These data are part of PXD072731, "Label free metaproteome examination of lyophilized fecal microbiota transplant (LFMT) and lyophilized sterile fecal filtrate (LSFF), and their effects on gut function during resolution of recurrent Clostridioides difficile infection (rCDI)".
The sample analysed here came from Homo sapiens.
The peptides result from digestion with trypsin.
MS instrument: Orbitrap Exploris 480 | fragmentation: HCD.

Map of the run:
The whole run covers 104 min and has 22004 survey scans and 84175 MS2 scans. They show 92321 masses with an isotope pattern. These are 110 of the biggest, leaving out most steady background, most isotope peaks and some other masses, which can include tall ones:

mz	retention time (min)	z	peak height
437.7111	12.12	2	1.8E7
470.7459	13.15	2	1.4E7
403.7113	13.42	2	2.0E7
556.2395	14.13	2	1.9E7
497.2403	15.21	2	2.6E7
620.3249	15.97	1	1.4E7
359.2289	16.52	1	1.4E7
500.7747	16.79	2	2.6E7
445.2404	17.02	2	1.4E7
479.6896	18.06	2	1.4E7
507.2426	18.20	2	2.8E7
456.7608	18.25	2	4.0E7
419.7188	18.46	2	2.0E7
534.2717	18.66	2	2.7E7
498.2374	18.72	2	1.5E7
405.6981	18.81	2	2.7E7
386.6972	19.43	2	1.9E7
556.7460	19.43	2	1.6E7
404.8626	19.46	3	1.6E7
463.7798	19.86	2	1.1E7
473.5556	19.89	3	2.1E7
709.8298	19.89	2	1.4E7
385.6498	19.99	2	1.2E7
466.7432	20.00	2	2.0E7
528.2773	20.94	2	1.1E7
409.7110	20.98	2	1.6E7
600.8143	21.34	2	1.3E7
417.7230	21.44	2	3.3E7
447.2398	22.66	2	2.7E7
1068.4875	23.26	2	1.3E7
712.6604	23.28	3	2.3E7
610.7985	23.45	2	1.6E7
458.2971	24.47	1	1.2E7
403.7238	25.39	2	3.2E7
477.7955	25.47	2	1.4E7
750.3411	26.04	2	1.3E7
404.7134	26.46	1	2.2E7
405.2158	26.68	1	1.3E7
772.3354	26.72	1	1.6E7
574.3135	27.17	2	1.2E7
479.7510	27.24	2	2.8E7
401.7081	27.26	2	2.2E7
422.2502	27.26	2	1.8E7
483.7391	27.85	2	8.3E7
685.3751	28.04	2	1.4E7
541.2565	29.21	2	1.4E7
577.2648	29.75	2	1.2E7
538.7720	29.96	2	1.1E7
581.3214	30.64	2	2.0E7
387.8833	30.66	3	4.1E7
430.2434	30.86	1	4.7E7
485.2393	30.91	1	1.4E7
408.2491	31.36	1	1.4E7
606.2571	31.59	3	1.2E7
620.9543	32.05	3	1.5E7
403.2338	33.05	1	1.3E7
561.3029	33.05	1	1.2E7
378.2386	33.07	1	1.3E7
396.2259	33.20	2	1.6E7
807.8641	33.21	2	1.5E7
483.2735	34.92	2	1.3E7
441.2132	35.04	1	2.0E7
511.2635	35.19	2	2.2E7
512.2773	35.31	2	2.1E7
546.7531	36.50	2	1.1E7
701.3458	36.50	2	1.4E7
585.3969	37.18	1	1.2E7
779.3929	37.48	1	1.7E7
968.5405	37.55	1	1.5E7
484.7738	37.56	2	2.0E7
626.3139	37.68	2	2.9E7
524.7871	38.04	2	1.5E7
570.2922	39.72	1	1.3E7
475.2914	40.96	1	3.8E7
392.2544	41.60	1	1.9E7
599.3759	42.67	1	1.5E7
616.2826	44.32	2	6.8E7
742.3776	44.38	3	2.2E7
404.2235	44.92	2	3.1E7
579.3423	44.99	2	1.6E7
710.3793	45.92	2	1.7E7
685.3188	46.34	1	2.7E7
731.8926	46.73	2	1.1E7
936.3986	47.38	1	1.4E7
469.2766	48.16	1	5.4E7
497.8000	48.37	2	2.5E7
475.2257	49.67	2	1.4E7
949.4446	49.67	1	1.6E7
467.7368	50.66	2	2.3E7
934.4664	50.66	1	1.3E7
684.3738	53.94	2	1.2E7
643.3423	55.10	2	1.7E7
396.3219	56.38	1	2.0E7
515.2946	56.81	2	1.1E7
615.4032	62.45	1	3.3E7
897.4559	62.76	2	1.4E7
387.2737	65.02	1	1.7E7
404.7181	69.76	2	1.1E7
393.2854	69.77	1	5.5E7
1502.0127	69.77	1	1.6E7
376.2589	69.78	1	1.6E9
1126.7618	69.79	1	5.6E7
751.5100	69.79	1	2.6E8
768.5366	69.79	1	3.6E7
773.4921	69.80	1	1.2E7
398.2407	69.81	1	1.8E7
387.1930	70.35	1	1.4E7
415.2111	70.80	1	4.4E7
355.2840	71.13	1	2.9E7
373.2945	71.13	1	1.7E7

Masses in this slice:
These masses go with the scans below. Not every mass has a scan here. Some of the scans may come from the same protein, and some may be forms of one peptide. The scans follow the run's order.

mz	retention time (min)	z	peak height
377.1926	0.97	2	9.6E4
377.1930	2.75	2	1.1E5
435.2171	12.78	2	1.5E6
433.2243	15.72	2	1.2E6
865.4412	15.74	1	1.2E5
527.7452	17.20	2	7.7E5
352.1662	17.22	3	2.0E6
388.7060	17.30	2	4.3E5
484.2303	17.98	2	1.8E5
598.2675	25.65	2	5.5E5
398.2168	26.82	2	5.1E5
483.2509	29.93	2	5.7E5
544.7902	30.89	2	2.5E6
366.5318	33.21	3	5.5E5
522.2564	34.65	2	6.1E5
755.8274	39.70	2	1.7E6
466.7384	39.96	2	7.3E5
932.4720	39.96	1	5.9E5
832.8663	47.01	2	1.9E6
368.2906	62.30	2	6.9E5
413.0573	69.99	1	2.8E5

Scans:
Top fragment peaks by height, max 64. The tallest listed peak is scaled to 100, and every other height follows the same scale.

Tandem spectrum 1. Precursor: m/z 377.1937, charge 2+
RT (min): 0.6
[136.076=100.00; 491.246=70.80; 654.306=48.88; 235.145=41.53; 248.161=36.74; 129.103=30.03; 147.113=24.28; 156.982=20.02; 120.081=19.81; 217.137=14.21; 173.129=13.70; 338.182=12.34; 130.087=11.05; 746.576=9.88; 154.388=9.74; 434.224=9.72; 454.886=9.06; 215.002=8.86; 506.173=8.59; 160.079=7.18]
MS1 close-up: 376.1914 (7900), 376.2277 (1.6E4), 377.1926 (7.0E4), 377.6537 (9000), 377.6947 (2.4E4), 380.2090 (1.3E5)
Top candidate: VYGGETK
Probability: 99%
Alternative assignments: none found
Protein: Immunoglobulin J chain (JCHAIN, P01591)
Marked peaks:
y1-H2O	129.103
y1-NH3	130.087
Y immonium	136.076
y1	147.113
a2	235.145
y2	248.161
y4	434.224
y5	491.246
y6	654.306

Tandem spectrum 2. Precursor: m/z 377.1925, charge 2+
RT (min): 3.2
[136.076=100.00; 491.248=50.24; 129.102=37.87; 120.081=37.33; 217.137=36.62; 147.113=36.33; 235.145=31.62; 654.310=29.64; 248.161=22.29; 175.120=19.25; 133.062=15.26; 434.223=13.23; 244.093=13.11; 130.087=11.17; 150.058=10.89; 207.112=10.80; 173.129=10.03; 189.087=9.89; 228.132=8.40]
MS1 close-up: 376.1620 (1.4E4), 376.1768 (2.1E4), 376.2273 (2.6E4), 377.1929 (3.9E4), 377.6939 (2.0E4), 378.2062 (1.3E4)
Same precursor as scan 1, but 3 min later. Shared peaks include that scan's y1, y2, y4, y5 and y6.
Top candidate: VYGGETK
Probability: 99%
Alternative assignments: none found
Protein: Immunoglobulin J chain (JCHAIN, P01591)
Marked peaks:
y1-H2O	129.102
y1-NH3	130.087
Y immonium	136.076
y1	147.113
a2	235.145
internal-GGE	244.093
y2	248.161
y4	434.223
y5	491.248
y6	654.310

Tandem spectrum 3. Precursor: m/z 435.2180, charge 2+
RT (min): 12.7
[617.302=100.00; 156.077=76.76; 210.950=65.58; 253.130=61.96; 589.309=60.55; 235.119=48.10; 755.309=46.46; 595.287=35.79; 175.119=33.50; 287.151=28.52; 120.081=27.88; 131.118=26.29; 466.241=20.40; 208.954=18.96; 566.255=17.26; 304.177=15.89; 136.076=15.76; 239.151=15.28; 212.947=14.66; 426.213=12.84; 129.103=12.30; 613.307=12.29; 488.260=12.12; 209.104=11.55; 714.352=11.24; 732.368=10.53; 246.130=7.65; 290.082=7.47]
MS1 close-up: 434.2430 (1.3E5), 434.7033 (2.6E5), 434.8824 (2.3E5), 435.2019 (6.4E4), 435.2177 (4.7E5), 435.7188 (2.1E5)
Top candidate: FRPSEPH
Probability: 95%
Alternative assignments: none found
Protein: Dipeptidyl peptidase 4 (DPP4, P27487)
Marked peaks:
F immonium	120.081
y1	156.077
y2-H2O	235.119
y2	253.130
b2-NH3	287.151
b2	304.177
precursor-H2O 2+	426.213
b4	488.260
y5	566.255
a5	589.309
b5	617.302
b6	714.352

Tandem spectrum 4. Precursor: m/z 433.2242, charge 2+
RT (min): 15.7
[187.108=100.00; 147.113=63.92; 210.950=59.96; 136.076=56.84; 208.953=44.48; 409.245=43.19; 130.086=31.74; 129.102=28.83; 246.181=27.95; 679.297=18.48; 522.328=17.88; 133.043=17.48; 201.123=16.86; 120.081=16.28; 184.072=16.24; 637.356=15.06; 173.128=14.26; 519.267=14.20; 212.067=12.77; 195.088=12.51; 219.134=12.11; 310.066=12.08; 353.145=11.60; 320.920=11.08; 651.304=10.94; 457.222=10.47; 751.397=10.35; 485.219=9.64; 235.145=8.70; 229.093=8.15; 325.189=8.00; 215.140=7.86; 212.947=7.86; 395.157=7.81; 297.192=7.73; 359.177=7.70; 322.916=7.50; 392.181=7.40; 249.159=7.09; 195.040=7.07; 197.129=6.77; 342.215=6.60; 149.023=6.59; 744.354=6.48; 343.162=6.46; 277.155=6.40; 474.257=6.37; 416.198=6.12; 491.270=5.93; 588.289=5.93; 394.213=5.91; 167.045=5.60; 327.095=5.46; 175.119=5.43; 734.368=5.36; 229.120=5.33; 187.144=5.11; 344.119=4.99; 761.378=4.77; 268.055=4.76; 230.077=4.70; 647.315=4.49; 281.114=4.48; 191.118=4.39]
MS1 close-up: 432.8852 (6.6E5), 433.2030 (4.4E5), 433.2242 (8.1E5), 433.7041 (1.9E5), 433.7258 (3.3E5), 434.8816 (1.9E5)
Top candidate: NNDIYVK
Probability: 99%
Alternative assignments: none found
Protein: Dipeptidyl peptidase 4 (DPP4, P27487)
Marked peaks:
y1-H2O	129.102
y1-NH3	130.086
Y immonium	136.076
y1	147.113
b2-NH3	212.067
b2	229.093
y2	246.181
b3-NH3	327.095
internal-NDI	343.162
b3	344.119
internal-DIY	392.181
y3	409.245
y4	522.328
y5	637.356
y6-NH3	734.368
y6	751.397

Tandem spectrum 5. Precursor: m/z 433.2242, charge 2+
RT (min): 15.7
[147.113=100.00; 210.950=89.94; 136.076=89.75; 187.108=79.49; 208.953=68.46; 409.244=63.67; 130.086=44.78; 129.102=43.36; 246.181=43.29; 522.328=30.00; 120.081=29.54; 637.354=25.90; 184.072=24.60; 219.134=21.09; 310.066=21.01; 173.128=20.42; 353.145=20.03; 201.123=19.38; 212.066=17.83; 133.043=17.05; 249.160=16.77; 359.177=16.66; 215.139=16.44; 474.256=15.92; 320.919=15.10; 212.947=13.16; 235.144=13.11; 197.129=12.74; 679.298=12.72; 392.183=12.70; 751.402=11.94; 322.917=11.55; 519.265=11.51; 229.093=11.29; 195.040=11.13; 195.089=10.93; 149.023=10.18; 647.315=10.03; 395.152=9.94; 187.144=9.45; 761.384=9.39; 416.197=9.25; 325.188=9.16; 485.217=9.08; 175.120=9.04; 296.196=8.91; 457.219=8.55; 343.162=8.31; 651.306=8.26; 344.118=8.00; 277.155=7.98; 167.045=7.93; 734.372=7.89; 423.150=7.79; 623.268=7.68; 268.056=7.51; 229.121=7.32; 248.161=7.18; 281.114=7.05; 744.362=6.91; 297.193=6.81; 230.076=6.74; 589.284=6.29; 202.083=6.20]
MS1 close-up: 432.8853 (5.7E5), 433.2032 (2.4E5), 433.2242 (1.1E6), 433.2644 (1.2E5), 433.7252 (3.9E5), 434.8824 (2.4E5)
Same precursor as scan 4 and at about the same time. The peaks in common include scan 4's b2, b3, y1, y2, y3, y4, y5 and y6.
Top candidate: NNDIYVK
Probability: 99%
Alternative assignments: none found
Protein: Dipeptidyl peptidase 4 (DPP4, P27487)
Marked peaks:
y1-H2O	129.102
y1-NH3	130.086
Y immonium	136.076
y1	147.113
b2-NH3	212.066
b2	229.093
y2	246.181
internal-NDI	343.162
b3	344.118
internal-DIY	392.183
y3	409.244
y4	522.328
y5	637.354
y6-NH3	734.372
y6	751.402

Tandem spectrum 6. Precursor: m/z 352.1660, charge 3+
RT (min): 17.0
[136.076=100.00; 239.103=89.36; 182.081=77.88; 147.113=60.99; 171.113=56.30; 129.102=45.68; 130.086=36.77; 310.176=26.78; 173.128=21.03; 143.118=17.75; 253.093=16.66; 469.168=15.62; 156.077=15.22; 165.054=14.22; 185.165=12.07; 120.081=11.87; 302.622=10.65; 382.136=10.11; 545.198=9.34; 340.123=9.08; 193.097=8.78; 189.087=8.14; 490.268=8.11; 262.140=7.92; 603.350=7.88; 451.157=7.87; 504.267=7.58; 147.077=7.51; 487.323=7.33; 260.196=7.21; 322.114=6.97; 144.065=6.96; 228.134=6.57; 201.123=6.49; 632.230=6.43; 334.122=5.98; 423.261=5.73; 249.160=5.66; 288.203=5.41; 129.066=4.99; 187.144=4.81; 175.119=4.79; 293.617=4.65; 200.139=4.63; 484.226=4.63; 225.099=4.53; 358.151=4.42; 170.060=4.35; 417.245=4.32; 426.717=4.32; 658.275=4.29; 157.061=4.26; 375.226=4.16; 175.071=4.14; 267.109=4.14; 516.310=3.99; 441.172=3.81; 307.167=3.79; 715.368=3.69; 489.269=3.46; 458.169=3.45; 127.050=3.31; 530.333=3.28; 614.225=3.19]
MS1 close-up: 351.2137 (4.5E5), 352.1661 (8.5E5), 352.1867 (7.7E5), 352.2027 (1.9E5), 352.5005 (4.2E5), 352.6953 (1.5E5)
Top candidate: SDHEYLYK
Probability: 99%
Alternative assignments: none found
Protein: Dipeptidyl peptidase 4 (DPP4, P27487)
Marked peaks:
y1-H2O	129.102
y1-NH3	130.086
Y immonium	136.076
y2-NH3 2+	147.077
y1	147.113
a2	175.071
y2	310.176
b3-H2O	322.114
b3	340.123
internal-DHE	382.136
y3	423.261
y6 2+	426.717
a4	441.172
b4-H2O	451.157
b4	469.168
y7 2+	484.226
internal-DHEY	545.198
b5-H2O	614.225
b5	632.230
y5	715.368

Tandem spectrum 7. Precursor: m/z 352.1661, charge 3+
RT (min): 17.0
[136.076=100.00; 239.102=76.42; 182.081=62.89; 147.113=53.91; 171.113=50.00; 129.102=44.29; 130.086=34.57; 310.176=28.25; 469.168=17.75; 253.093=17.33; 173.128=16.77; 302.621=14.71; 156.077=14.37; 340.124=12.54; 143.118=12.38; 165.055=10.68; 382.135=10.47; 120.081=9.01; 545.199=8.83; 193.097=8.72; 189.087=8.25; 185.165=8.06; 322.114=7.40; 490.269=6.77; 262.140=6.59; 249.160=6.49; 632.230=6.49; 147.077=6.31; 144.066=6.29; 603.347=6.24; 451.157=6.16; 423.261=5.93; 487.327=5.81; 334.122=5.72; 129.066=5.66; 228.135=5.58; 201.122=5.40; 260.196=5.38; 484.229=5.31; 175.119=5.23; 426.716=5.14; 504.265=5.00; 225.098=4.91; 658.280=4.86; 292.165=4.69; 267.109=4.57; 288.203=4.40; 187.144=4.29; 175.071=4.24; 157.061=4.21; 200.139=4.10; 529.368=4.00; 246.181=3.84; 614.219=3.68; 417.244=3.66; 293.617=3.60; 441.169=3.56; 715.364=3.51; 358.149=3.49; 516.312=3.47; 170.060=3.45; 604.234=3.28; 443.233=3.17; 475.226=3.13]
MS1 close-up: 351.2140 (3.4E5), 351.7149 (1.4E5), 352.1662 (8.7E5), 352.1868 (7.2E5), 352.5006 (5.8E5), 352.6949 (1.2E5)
The same precursor as scan 6 and at about the same time. Recurring here: that scan's b4, b5, y1, y2, y3, y5, y6 2+ and y7 2+.
Top candidate: SDHEYLYK
Probability: 99%
Alternative assignments: none found
Protein: Dipeptidyl peptidase 4 (DPP4, P27487)
Marked peaks:
y1-H2O	129.102
y1-NH3	130.086
Y immonium	136.076
y2-NH3 2+	147.077
y1	147.113
a2	175.071
y2-H2O	292.165
y2	310.176
b3-H2O	322.114
b3	340.124
internal-DHE	382.135
y3	423.261
y6 2+	426.716
a4	441.169
b4-H2O	451.157
b4	469.168
y7-H2O 2+	475.226
y7 2+	484.229
internal-DHEY	545.199
a5	604.234
b5-H2O	614.219
b5	632.230
y5	715.364

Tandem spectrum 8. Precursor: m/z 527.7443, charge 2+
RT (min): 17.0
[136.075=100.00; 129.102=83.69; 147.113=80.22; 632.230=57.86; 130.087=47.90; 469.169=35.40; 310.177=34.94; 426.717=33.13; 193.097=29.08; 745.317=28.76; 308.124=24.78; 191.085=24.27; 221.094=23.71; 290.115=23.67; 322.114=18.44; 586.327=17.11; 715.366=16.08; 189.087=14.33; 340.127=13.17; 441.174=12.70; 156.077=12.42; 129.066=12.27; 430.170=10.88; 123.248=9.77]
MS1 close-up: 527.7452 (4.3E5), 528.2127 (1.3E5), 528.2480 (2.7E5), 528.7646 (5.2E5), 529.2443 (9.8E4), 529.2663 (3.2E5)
The same neutral mass as scan 6, in a different charge state and at about the same time. Recurring here: that scan's b3, b4, b5, y1, y2, y5 and y6 2+.
Top candidate: SDHEYLYK
Probability: 99%
Alternative assignments: none found
Protein: Dipeptidyl peptidase 4 (DPP4, P27487)
Marked peaks:
y1-H2O	129.102
y1-NH3	130.087
Y immonium	136.075
y1	147.113
y2	310.177
b3-H2O	322.114
b3	340.127
y6 2+	426.717
internal-HEY	430.170
a4	441.174
b4	469.169
y4	586.327
b5	632.230
y5	715.366
b6	745.317

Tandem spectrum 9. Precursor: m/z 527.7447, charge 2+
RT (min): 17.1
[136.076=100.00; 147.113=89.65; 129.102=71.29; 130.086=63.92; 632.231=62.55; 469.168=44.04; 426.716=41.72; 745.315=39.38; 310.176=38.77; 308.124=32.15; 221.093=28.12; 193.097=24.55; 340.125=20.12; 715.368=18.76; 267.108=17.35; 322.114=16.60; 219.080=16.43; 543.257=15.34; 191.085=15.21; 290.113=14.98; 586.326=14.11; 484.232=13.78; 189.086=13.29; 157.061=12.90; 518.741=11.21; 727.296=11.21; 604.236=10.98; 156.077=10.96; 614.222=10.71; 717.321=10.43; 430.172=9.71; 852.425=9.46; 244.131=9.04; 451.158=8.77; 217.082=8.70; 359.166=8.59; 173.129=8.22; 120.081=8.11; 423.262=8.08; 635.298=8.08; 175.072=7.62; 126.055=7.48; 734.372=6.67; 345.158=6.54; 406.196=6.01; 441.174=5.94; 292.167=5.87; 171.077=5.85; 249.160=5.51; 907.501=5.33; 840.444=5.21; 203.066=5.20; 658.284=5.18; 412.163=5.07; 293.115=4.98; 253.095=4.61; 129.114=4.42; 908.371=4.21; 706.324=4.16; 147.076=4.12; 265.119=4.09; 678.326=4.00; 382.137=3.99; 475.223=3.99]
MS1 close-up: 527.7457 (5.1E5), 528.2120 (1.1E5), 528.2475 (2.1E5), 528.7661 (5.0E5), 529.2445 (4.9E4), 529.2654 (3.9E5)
The same precursor as scan 8 and at about the same time. Recurring here: scan 8's b4, b5, b6, y1, y2, y4, y5 and y6 2+.
Top candidate: SDHEYLYK
Probability: 99%
Alternative assignments: none found
Protein: Dipeptidyl peptidase 4 (DPP4, P27487)
Marked peaks:
y1-H2O	129.102
y1-NH3	130.086
Y immonium	136.076
y1	147.113
a2	175.072
b2	203.066
internal-DH	253.095
internal-EY-CO	265.119
internal-HE	267.108
y2-H2O	292.167
internal-EY	293.115
y2	310.176
b3-H2O	322.114
b3	340.125
internal-DHE	382.137
internal-EYL	406.196
internal-HEY-H2O	412.163
y3	423.262
y6 2+	426.716
internal-HEY	430.172
a4	441.174
b4-H2O	451.158
b4	469.168
y7-H2O 2+	475.223
y7 2+	484.232
precursor-H2O 2+	518.741
internal-HEYL	543.257
y4	586.326
a5	604.236
b5-H2O	614.222
b5	632.231
y5	715.368
a6	717.321
b6	745.315
y6	852.425
b7	908.371

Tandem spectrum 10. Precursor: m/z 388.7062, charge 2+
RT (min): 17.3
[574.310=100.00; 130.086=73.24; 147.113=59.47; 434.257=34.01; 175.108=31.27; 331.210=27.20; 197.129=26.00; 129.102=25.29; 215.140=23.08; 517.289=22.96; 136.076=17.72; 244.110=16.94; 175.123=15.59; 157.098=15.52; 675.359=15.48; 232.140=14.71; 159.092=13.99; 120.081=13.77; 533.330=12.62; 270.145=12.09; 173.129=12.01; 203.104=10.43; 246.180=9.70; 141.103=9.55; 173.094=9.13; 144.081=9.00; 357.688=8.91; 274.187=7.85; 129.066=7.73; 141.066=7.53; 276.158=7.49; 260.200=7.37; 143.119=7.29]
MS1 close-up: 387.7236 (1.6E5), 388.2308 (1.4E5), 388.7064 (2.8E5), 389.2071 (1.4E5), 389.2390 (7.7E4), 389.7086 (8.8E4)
Top candidate: TTGWVGR
Probability: 99%
Alternative assignments: none found
Protein: Dipeptidyl peptidase 4 (DPP4, P27487)
Marked peaks:
W immonium	159.092
a2	175.108
b2	203.104
y2	232.140
y3	331.210
y4	517.289
y5	574.310
y6	675.359

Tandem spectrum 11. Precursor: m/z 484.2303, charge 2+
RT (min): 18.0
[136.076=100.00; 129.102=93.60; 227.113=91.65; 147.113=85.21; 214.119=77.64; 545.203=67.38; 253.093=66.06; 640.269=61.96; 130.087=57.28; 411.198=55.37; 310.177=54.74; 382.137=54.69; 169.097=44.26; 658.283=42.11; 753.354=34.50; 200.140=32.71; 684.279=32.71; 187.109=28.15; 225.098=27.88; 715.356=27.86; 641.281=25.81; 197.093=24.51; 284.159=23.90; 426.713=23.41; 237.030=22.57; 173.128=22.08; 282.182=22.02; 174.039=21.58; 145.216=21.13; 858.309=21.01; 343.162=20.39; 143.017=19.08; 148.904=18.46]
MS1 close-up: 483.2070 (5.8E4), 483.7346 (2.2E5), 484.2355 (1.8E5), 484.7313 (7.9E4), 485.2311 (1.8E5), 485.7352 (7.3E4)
Relative to scan 8, the neutral mass is about 87.03 Da lighter. Recurring here: that scan's y1, y2 and y6 2+. Moved by the same mass: that scan's b3 to 253.093 (b2 here), b4 to 382.137 (b3 here), b5 to 545.203 (b4 here), b6 to 658.283 (b5 here).
Top candidate: DHEYLYK
Probability: 99%
Alternative assignments: none found
Protein: Dipeptidyl peptidase 4 (DPP4, P27487)
Marked peaks:
y1-H2O	129.102
y1-NH3	130.087
Y immonium	136.076
y1	147.113
a2	225.098
b2	253.093
y2	310.177
b3	382.137
y6 2+	426.713
b4	545.203
b5-H2O	640.269
b5	658.283

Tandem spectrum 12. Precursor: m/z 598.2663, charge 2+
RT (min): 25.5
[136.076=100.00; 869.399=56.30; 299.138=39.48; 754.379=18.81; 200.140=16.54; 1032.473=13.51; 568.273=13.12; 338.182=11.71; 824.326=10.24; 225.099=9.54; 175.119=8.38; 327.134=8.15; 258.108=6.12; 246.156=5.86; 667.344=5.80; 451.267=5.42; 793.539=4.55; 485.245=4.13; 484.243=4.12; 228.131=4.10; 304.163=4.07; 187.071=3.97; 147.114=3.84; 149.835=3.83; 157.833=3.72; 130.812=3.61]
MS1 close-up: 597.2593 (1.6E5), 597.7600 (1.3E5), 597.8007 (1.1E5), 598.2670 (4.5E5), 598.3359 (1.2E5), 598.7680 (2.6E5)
Top candidate: YYDSVYTER
Probability: 99%
Alternative assignments: none found
Protein: Dipeptidyl peptidase 4 (DPP4, P27487)
Marked peaks:
Y immonium	136.076
y1	175.119
a2	299.138
y2	304.163
b2	327.134
y4	568.273
y5	667.344
y6	754.379
y7	869.399
y8	1032.473

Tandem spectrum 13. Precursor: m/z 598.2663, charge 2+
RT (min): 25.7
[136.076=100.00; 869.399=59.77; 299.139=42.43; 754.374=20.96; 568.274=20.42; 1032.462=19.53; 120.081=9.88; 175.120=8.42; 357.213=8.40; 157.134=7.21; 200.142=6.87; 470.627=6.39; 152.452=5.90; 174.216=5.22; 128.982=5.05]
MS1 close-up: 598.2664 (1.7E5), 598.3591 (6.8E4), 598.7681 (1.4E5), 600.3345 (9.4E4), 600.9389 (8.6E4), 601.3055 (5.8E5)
The same precursor as scan 12 and at about the same time. Shared peaks include that scan's y1, y4, y6, y7 and y8.
Top candidate: YYDSVYTER
Probability: 99%
Alternative assignments: none found
Protein: Dipeptidyl peptidase 4 (DPP4, P27487)
Marked peaks:
Y immonium	136.076
y1	175.120
a2	299.139
y4	568.274
y6	754.374
y7	869.399
y8	1032.462

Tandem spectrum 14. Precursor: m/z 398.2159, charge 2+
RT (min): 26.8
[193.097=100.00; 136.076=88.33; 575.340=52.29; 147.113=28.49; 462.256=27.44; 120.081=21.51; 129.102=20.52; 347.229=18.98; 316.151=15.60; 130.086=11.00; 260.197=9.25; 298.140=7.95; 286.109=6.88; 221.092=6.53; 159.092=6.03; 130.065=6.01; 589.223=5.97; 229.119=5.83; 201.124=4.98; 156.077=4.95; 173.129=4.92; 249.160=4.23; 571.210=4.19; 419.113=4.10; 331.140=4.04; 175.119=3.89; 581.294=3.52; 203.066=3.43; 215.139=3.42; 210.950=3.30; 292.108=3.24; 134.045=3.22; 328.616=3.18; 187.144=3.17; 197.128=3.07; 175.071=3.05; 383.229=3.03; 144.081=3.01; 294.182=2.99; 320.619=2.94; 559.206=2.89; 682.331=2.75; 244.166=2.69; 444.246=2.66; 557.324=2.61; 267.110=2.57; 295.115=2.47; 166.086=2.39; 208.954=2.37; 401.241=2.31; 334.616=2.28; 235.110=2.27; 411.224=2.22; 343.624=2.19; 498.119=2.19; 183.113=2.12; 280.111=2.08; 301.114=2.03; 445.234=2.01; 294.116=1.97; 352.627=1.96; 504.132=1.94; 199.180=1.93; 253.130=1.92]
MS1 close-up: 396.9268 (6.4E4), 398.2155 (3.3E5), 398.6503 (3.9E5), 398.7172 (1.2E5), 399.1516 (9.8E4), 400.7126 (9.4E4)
Top candidate: GYIDSLK
Probability: 99%
Alternative assignments: none found
Protein: Keratin, type II cytoskeletal 2 epidermal (KRT2, P35908) (or a close relative), a common contaminant
Marked peaks:
y1-H2O	129.102
y1-NH3	130.086
Y immonium	136.076
y1	147.113
internal-SL-CO	173.129
internal-DS-CO	175.071
internal-SL-H2O	183.113
a2	193.097
internal-SL	201.124
internal-DS	203.066
b2	221.092
internal-ID	229.119
y2	260.197
internal-IDS-H2O	298.140
internal-IDS	316.151
y3	347.229
y4-H2O	444.246
y4-NH3	445.234
y4	462.256
y5-H2O	557.324
y5	575.340

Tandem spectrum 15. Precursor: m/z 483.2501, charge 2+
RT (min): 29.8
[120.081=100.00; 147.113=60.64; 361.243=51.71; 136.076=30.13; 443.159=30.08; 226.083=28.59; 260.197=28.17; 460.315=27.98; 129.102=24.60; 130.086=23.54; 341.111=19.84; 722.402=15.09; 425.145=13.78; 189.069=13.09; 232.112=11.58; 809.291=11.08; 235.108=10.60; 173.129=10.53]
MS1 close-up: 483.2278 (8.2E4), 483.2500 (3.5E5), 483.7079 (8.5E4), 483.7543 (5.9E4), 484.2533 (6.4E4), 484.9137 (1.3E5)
Top candidate: ENDFVTLK
Probability: 99%
Alternative assignments: none found
Protein: Keratin, type II cytoskeletal 2 epidermal (KRT2, P35908) (or a close relative), a common contaminant
Marked peaks:
F immonium	120.081
y1-H2O	129.102
y1-NH3	130.086
y1	147.113
b2-H2O	226.083
y2	260.197
b3-H2O	341.111
y3	361.243
y4	460.315
y6	722.402

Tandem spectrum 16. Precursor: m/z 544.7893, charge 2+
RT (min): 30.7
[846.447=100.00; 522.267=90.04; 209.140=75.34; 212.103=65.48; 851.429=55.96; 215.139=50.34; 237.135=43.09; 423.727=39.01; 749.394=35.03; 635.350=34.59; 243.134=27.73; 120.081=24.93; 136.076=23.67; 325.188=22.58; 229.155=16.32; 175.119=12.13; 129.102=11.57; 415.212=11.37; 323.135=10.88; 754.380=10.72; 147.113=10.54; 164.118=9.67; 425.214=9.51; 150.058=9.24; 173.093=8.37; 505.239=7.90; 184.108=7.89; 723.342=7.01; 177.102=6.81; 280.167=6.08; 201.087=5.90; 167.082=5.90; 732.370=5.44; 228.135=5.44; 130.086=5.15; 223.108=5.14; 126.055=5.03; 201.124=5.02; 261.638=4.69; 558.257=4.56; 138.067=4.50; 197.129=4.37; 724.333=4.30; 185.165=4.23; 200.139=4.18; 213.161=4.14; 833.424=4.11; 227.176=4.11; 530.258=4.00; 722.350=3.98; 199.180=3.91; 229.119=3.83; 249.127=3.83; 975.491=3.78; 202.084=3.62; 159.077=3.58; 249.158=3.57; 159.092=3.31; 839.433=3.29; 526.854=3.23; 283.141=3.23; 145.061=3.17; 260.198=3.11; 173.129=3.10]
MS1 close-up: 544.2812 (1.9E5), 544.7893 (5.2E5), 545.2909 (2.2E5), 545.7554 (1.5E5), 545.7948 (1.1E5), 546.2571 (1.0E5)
Top candidate: IEPNLPSYR
Probability: 99%
Alternative assignments: none found
Protein: Dipeptidyl peptidase 4 (DPP4, P27487)
Marked peaks:
Y immonium	136.076
y1	175.119
internal-PN-CO	184.108
internal-NL-CO	200.139
internal-PN	212.103
a2	215.139
internal-NL	228.135
b2	243.134
y4 2+	261.638
internal-PNL	325.188
y7-NH3 2+	415.212
y7 2+	423.727
y3	425.214
y4-NH3	505.239
y4	522.267
y5	635.350
y6-NH3	732.370
y6	749.394
y7	846.447
y8	975.491

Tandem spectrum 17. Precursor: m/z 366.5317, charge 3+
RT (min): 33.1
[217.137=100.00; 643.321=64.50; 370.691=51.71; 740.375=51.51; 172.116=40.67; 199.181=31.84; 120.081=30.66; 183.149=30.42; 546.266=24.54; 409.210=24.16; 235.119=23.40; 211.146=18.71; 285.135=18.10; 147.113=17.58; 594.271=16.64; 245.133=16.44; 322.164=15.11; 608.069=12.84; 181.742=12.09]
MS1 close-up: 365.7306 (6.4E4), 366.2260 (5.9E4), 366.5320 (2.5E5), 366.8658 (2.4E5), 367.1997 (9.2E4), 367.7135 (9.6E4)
Top candidate: MILPPHFDK
Probability: 99%
Alternative assignments: none found
Protein: Dipeptidyl peptidase 4 (DPP4, P27487)
Marked peaks:
F immonium	120.081
y1	147.113
internal-LP-CO	183.149
internal-LP	211.146
a2	217.137
internal-PH	235.119
b2	245.133
internal-HF	285.135
y5 2+	322.164
y6 2+	370.691
y3	409.210
y4	546.266
internal-PPHFD	594.271
y5	643.321
y6	740.375

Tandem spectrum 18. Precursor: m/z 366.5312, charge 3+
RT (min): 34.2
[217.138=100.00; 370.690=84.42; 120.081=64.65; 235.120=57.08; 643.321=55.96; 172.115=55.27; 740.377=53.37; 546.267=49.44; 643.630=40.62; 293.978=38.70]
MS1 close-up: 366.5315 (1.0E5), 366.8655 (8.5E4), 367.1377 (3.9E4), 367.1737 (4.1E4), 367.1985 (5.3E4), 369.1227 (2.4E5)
Same precursor as scan 17. Shared peaks include that scan's y4, y5, y6 and y6 2+.
Top candidate: MILPPHFDK
Probability: 80%
Alternative assignments: none found
Protein: Dipeptidyl peptidase 4 (DPP4, P27487), if the peptide is right
Marked peaks:
F immonium	120.081
a2	217.138
internal-PH	235.120
y6 2+	370.690
y4	546.267
y5	643.321
y6	740.377

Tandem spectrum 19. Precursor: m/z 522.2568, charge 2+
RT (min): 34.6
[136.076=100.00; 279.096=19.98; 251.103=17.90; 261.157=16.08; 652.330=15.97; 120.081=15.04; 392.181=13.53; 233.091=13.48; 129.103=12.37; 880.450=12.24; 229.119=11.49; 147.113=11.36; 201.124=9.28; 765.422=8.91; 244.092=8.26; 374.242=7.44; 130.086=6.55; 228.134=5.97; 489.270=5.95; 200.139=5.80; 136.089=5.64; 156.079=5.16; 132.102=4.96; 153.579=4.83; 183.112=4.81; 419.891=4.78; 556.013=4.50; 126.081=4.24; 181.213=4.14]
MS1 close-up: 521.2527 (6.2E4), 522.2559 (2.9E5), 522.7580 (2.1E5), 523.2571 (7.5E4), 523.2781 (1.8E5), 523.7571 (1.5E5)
Top candidate: YDIYDLNK
Probability: 99%
Alternative assignments: none found
Protein: Dipeptidyl peptidase 4 (DPP4, P27487)
Marked peaks:
y1-H2O	129.103
y1-NH3	130.086
Y immonium	136.076
y1	147.113
internal-LN-CO	200.139
internal-DI-CO	201.124
internal-LN	228.134
internal-DI	229.119
a2	251.103
y2	261.157
b2	279.096
y3	374.242
b3	392.181
y4	489.270
y5	652.330
y6	765.422
y7	880.450

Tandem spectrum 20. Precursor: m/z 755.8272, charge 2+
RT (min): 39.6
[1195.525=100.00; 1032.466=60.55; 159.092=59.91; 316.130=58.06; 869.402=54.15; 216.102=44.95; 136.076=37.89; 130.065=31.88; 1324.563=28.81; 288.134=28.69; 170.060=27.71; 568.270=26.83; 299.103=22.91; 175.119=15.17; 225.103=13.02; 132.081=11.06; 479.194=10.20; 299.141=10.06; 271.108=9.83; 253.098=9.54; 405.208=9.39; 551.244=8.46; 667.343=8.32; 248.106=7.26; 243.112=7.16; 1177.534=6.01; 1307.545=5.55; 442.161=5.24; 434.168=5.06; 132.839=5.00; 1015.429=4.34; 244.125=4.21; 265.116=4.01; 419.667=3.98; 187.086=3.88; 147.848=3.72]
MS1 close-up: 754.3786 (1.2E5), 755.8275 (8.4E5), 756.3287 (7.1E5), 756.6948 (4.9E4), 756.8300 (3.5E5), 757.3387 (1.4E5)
Compared with scan 12, this peptide measures about 315.12 Da heavier. The peaks in common include that scan's y1, y4, y5, y7 and y8.
Top candidate: WEYYDSVYTER
Probability: 99%
Alternative assignments: none found
Protein: Dipeptidyl peptidase 4 (DPP4, P27487)
Marked peaks:
Y immonium	136.076
W immonium	159.092
y1	175.119
a2	288.134
b2	316.130
y3	405.208
internal-YYD	442.161
b3	479.194
y4-NH3	551.244
y4	568.270
y5	667.343
y7	869.402
y8-NH3	1015.429
y8	1032.466
y9	1195.525
y10-NH3	1307.545
y10	1324.563

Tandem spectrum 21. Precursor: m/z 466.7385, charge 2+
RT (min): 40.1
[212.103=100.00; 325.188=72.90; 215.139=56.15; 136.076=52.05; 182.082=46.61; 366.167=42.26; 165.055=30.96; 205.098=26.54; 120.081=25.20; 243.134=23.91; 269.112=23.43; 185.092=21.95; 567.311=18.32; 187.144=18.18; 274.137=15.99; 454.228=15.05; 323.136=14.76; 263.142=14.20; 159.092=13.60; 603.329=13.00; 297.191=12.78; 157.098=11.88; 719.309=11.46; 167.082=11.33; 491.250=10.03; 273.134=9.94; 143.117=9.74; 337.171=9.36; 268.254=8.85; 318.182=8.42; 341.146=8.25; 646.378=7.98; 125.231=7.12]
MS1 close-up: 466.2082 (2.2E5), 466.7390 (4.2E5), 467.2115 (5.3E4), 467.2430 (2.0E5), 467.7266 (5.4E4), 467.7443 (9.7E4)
Relative to scan 16, this peptide measures about 156.10 Da lighter. Shared peaks include that scan's b2. Moved by the same mass: that scan's y3 to 269.112 (y2 here), y4 to 366.167 (y3 here).
Top candidate: IEPNLPSY
Probability: 99%
Alternative assignments: none found
Protein: Dipeptidyl peptidase 4 (DPP4, P27487)
Marked peaks:
Y immonium	136.076
y1	182.082
a2	215.139
b2	243.134
y2	269.112
internal-EPN-H2O	323.136
internal-PNL	325.188
internal-EPN	341.146
y3	366.167
b4	454.228
b5	567.311

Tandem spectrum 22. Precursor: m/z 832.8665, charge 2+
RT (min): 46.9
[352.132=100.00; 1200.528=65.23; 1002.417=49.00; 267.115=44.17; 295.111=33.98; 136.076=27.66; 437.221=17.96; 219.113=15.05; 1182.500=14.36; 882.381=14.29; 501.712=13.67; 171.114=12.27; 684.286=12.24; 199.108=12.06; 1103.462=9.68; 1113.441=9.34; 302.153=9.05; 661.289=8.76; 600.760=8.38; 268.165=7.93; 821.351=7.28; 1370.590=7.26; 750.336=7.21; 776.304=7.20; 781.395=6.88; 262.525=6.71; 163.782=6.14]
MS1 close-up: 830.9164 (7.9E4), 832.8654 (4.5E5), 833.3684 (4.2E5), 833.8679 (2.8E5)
Top candidate: YMGLPTPEDNLDHY
Probability: 90%
Alternative assignments: none found
Protein: Dipeptidyl peptidase 4 (DPP4, P27487)
Marked peaks:
Y immonium	136.076
internal-GL	171.114
internal-PT	199.108
a2	267.115
internal-GLP	268.165
b2	295.111
internal-MGL	302.153
b3	352.132
y8 2+	501.712
y10 2+	600.760
y5	661.289
internal-PEDNLD	684.286
y8	1002.417
y9	1103.462
y10-H2O	1182.500

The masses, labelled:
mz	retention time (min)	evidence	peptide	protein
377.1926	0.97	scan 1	VYGGETK	JCHAIN
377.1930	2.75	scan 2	VYGGETK	JCHAIN
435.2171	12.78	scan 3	FRPSEPH	DPP4
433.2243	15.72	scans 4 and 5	NNDIYVK	DPP4
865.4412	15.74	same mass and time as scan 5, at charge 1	NNDIYVK	DPP4
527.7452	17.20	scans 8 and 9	SDHEYLYK	DPP4
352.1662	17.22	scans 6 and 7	SDHEYLYK	DPP4
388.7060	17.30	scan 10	TTGWVGR	DPP4
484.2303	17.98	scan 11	DHEYLYK	DPP4
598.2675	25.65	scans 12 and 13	YYDSVYTER	DPP4
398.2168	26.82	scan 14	GYIDSLK	KRT2 (or a close relative), a contaminant
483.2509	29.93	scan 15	ENDFVTLK	KRT2 (or a close relative), a contaminant
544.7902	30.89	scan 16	IEPNLPSYR	DPP4
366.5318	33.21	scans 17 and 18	MILPPHFDK	DPP4
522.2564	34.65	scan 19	YDIYDLNK	DPP4
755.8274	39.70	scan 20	WEYYDSVYTER	DPP4
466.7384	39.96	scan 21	IEPNLPSY	DPP4
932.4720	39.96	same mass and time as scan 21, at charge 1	IEPNLPSY	DPP4
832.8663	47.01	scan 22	YMGLPTPEDNLDHY	DPP4
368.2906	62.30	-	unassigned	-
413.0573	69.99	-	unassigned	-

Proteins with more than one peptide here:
- Scans 3, 4, 5, 6, 7, 8, 9, 10, 11, 12, 13, 16, 17, 19, 20, 21 and 22: 12 peptides of Dipeptidyl peptidase 4 (DPP4, P27487). These scans cover residues 64-71, 132-139, 169-184, 350-363, 528-536 and 659-683 of its 766 residues. Scan 18 may belong here too.
- Scans 14 and 15: 2 peptides of Keratin, type II cytoskeletal 2 epidermal (KRT2, P35908), a common contaminant. These scans cover residues 231-237 and 279-286 of its 639 residues.